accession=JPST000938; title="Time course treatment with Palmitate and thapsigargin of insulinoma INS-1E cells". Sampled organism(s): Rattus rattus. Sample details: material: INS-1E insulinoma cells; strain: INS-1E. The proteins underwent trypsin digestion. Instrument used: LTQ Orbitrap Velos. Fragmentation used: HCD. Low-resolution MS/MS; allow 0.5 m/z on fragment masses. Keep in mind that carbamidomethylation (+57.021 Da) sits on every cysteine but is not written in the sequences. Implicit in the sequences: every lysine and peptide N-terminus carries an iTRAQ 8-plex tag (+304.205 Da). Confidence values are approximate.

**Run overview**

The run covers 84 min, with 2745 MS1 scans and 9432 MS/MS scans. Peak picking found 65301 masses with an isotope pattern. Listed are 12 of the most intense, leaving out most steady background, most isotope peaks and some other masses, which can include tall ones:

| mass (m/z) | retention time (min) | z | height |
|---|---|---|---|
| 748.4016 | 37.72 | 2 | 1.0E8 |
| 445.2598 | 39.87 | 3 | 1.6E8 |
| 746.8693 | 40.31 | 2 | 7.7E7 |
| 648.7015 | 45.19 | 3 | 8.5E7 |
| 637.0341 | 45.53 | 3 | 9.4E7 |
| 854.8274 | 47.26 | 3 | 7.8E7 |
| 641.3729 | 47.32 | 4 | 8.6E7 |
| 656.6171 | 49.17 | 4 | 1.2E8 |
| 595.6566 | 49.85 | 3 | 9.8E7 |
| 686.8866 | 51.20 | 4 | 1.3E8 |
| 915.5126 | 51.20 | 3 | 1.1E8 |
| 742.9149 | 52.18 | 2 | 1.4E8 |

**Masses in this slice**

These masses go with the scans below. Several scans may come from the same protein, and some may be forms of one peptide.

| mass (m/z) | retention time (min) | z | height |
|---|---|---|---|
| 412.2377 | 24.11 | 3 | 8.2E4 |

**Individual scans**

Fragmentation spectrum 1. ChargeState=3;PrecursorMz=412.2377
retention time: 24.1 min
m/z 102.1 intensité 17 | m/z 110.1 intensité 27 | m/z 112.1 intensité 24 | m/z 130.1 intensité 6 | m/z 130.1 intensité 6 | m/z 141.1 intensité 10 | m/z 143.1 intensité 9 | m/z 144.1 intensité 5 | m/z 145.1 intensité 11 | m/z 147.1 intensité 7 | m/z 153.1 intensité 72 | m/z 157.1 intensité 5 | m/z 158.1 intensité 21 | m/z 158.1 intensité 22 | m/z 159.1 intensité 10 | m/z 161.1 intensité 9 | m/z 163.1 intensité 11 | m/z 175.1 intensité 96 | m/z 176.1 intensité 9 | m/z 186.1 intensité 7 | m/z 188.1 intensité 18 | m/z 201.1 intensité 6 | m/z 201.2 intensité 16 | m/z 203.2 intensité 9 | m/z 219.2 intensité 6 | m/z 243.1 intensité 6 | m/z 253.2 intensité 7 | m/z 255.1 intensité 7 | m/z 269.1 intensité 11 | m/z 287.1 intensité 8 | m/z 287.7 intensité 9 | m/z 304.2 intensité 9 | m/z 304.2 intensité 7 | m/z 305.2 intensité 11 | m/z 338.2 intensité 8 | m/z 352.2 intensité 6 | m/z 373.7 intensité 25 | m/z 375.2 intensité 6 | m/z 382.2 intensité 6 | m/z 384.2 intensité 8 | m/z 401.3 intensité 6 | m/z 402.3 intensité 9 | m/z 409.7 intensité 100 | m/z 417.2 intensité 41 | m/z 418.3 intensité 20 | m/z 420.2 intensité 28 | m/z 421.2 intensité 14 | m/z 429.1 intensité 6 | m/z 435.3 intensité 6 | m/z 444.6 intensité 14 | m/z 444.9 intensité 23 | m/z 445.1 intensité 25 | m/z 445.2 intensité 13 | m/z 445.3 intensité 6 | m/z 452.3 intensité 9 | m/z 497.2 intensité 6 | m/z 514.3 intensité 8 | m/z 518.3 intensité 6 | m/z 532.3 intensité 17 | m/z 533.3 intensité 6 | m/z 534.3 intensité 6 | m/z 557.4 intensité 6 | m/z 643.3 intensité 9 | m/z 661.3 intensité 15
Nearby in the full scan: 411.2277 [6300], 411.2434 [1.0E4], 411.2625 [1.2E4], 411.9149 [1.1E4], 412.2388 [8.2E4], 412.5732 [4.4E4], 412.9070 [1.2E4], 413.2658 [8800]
Ion assignments: 175.1 [y1], 417.2 [y3], 158.1 [y1-NH3], 532.3 [y4], 661.3 [y5], 287.7 [b2^2], 304.2 [y2], 287.1 [y2-NH3], 514.3 [y4-H2O], 557.4 [b2-NH3], 533.3 [y4+i], 352.2 [b3^2], 157.1 [y1-H2O]
Proposed sequence: LREDLER
Probability: 0.90

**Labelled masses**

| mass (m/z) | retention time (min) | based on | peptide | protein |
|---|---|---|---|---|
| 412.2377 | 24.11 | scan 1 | LREDLER | Rps18 |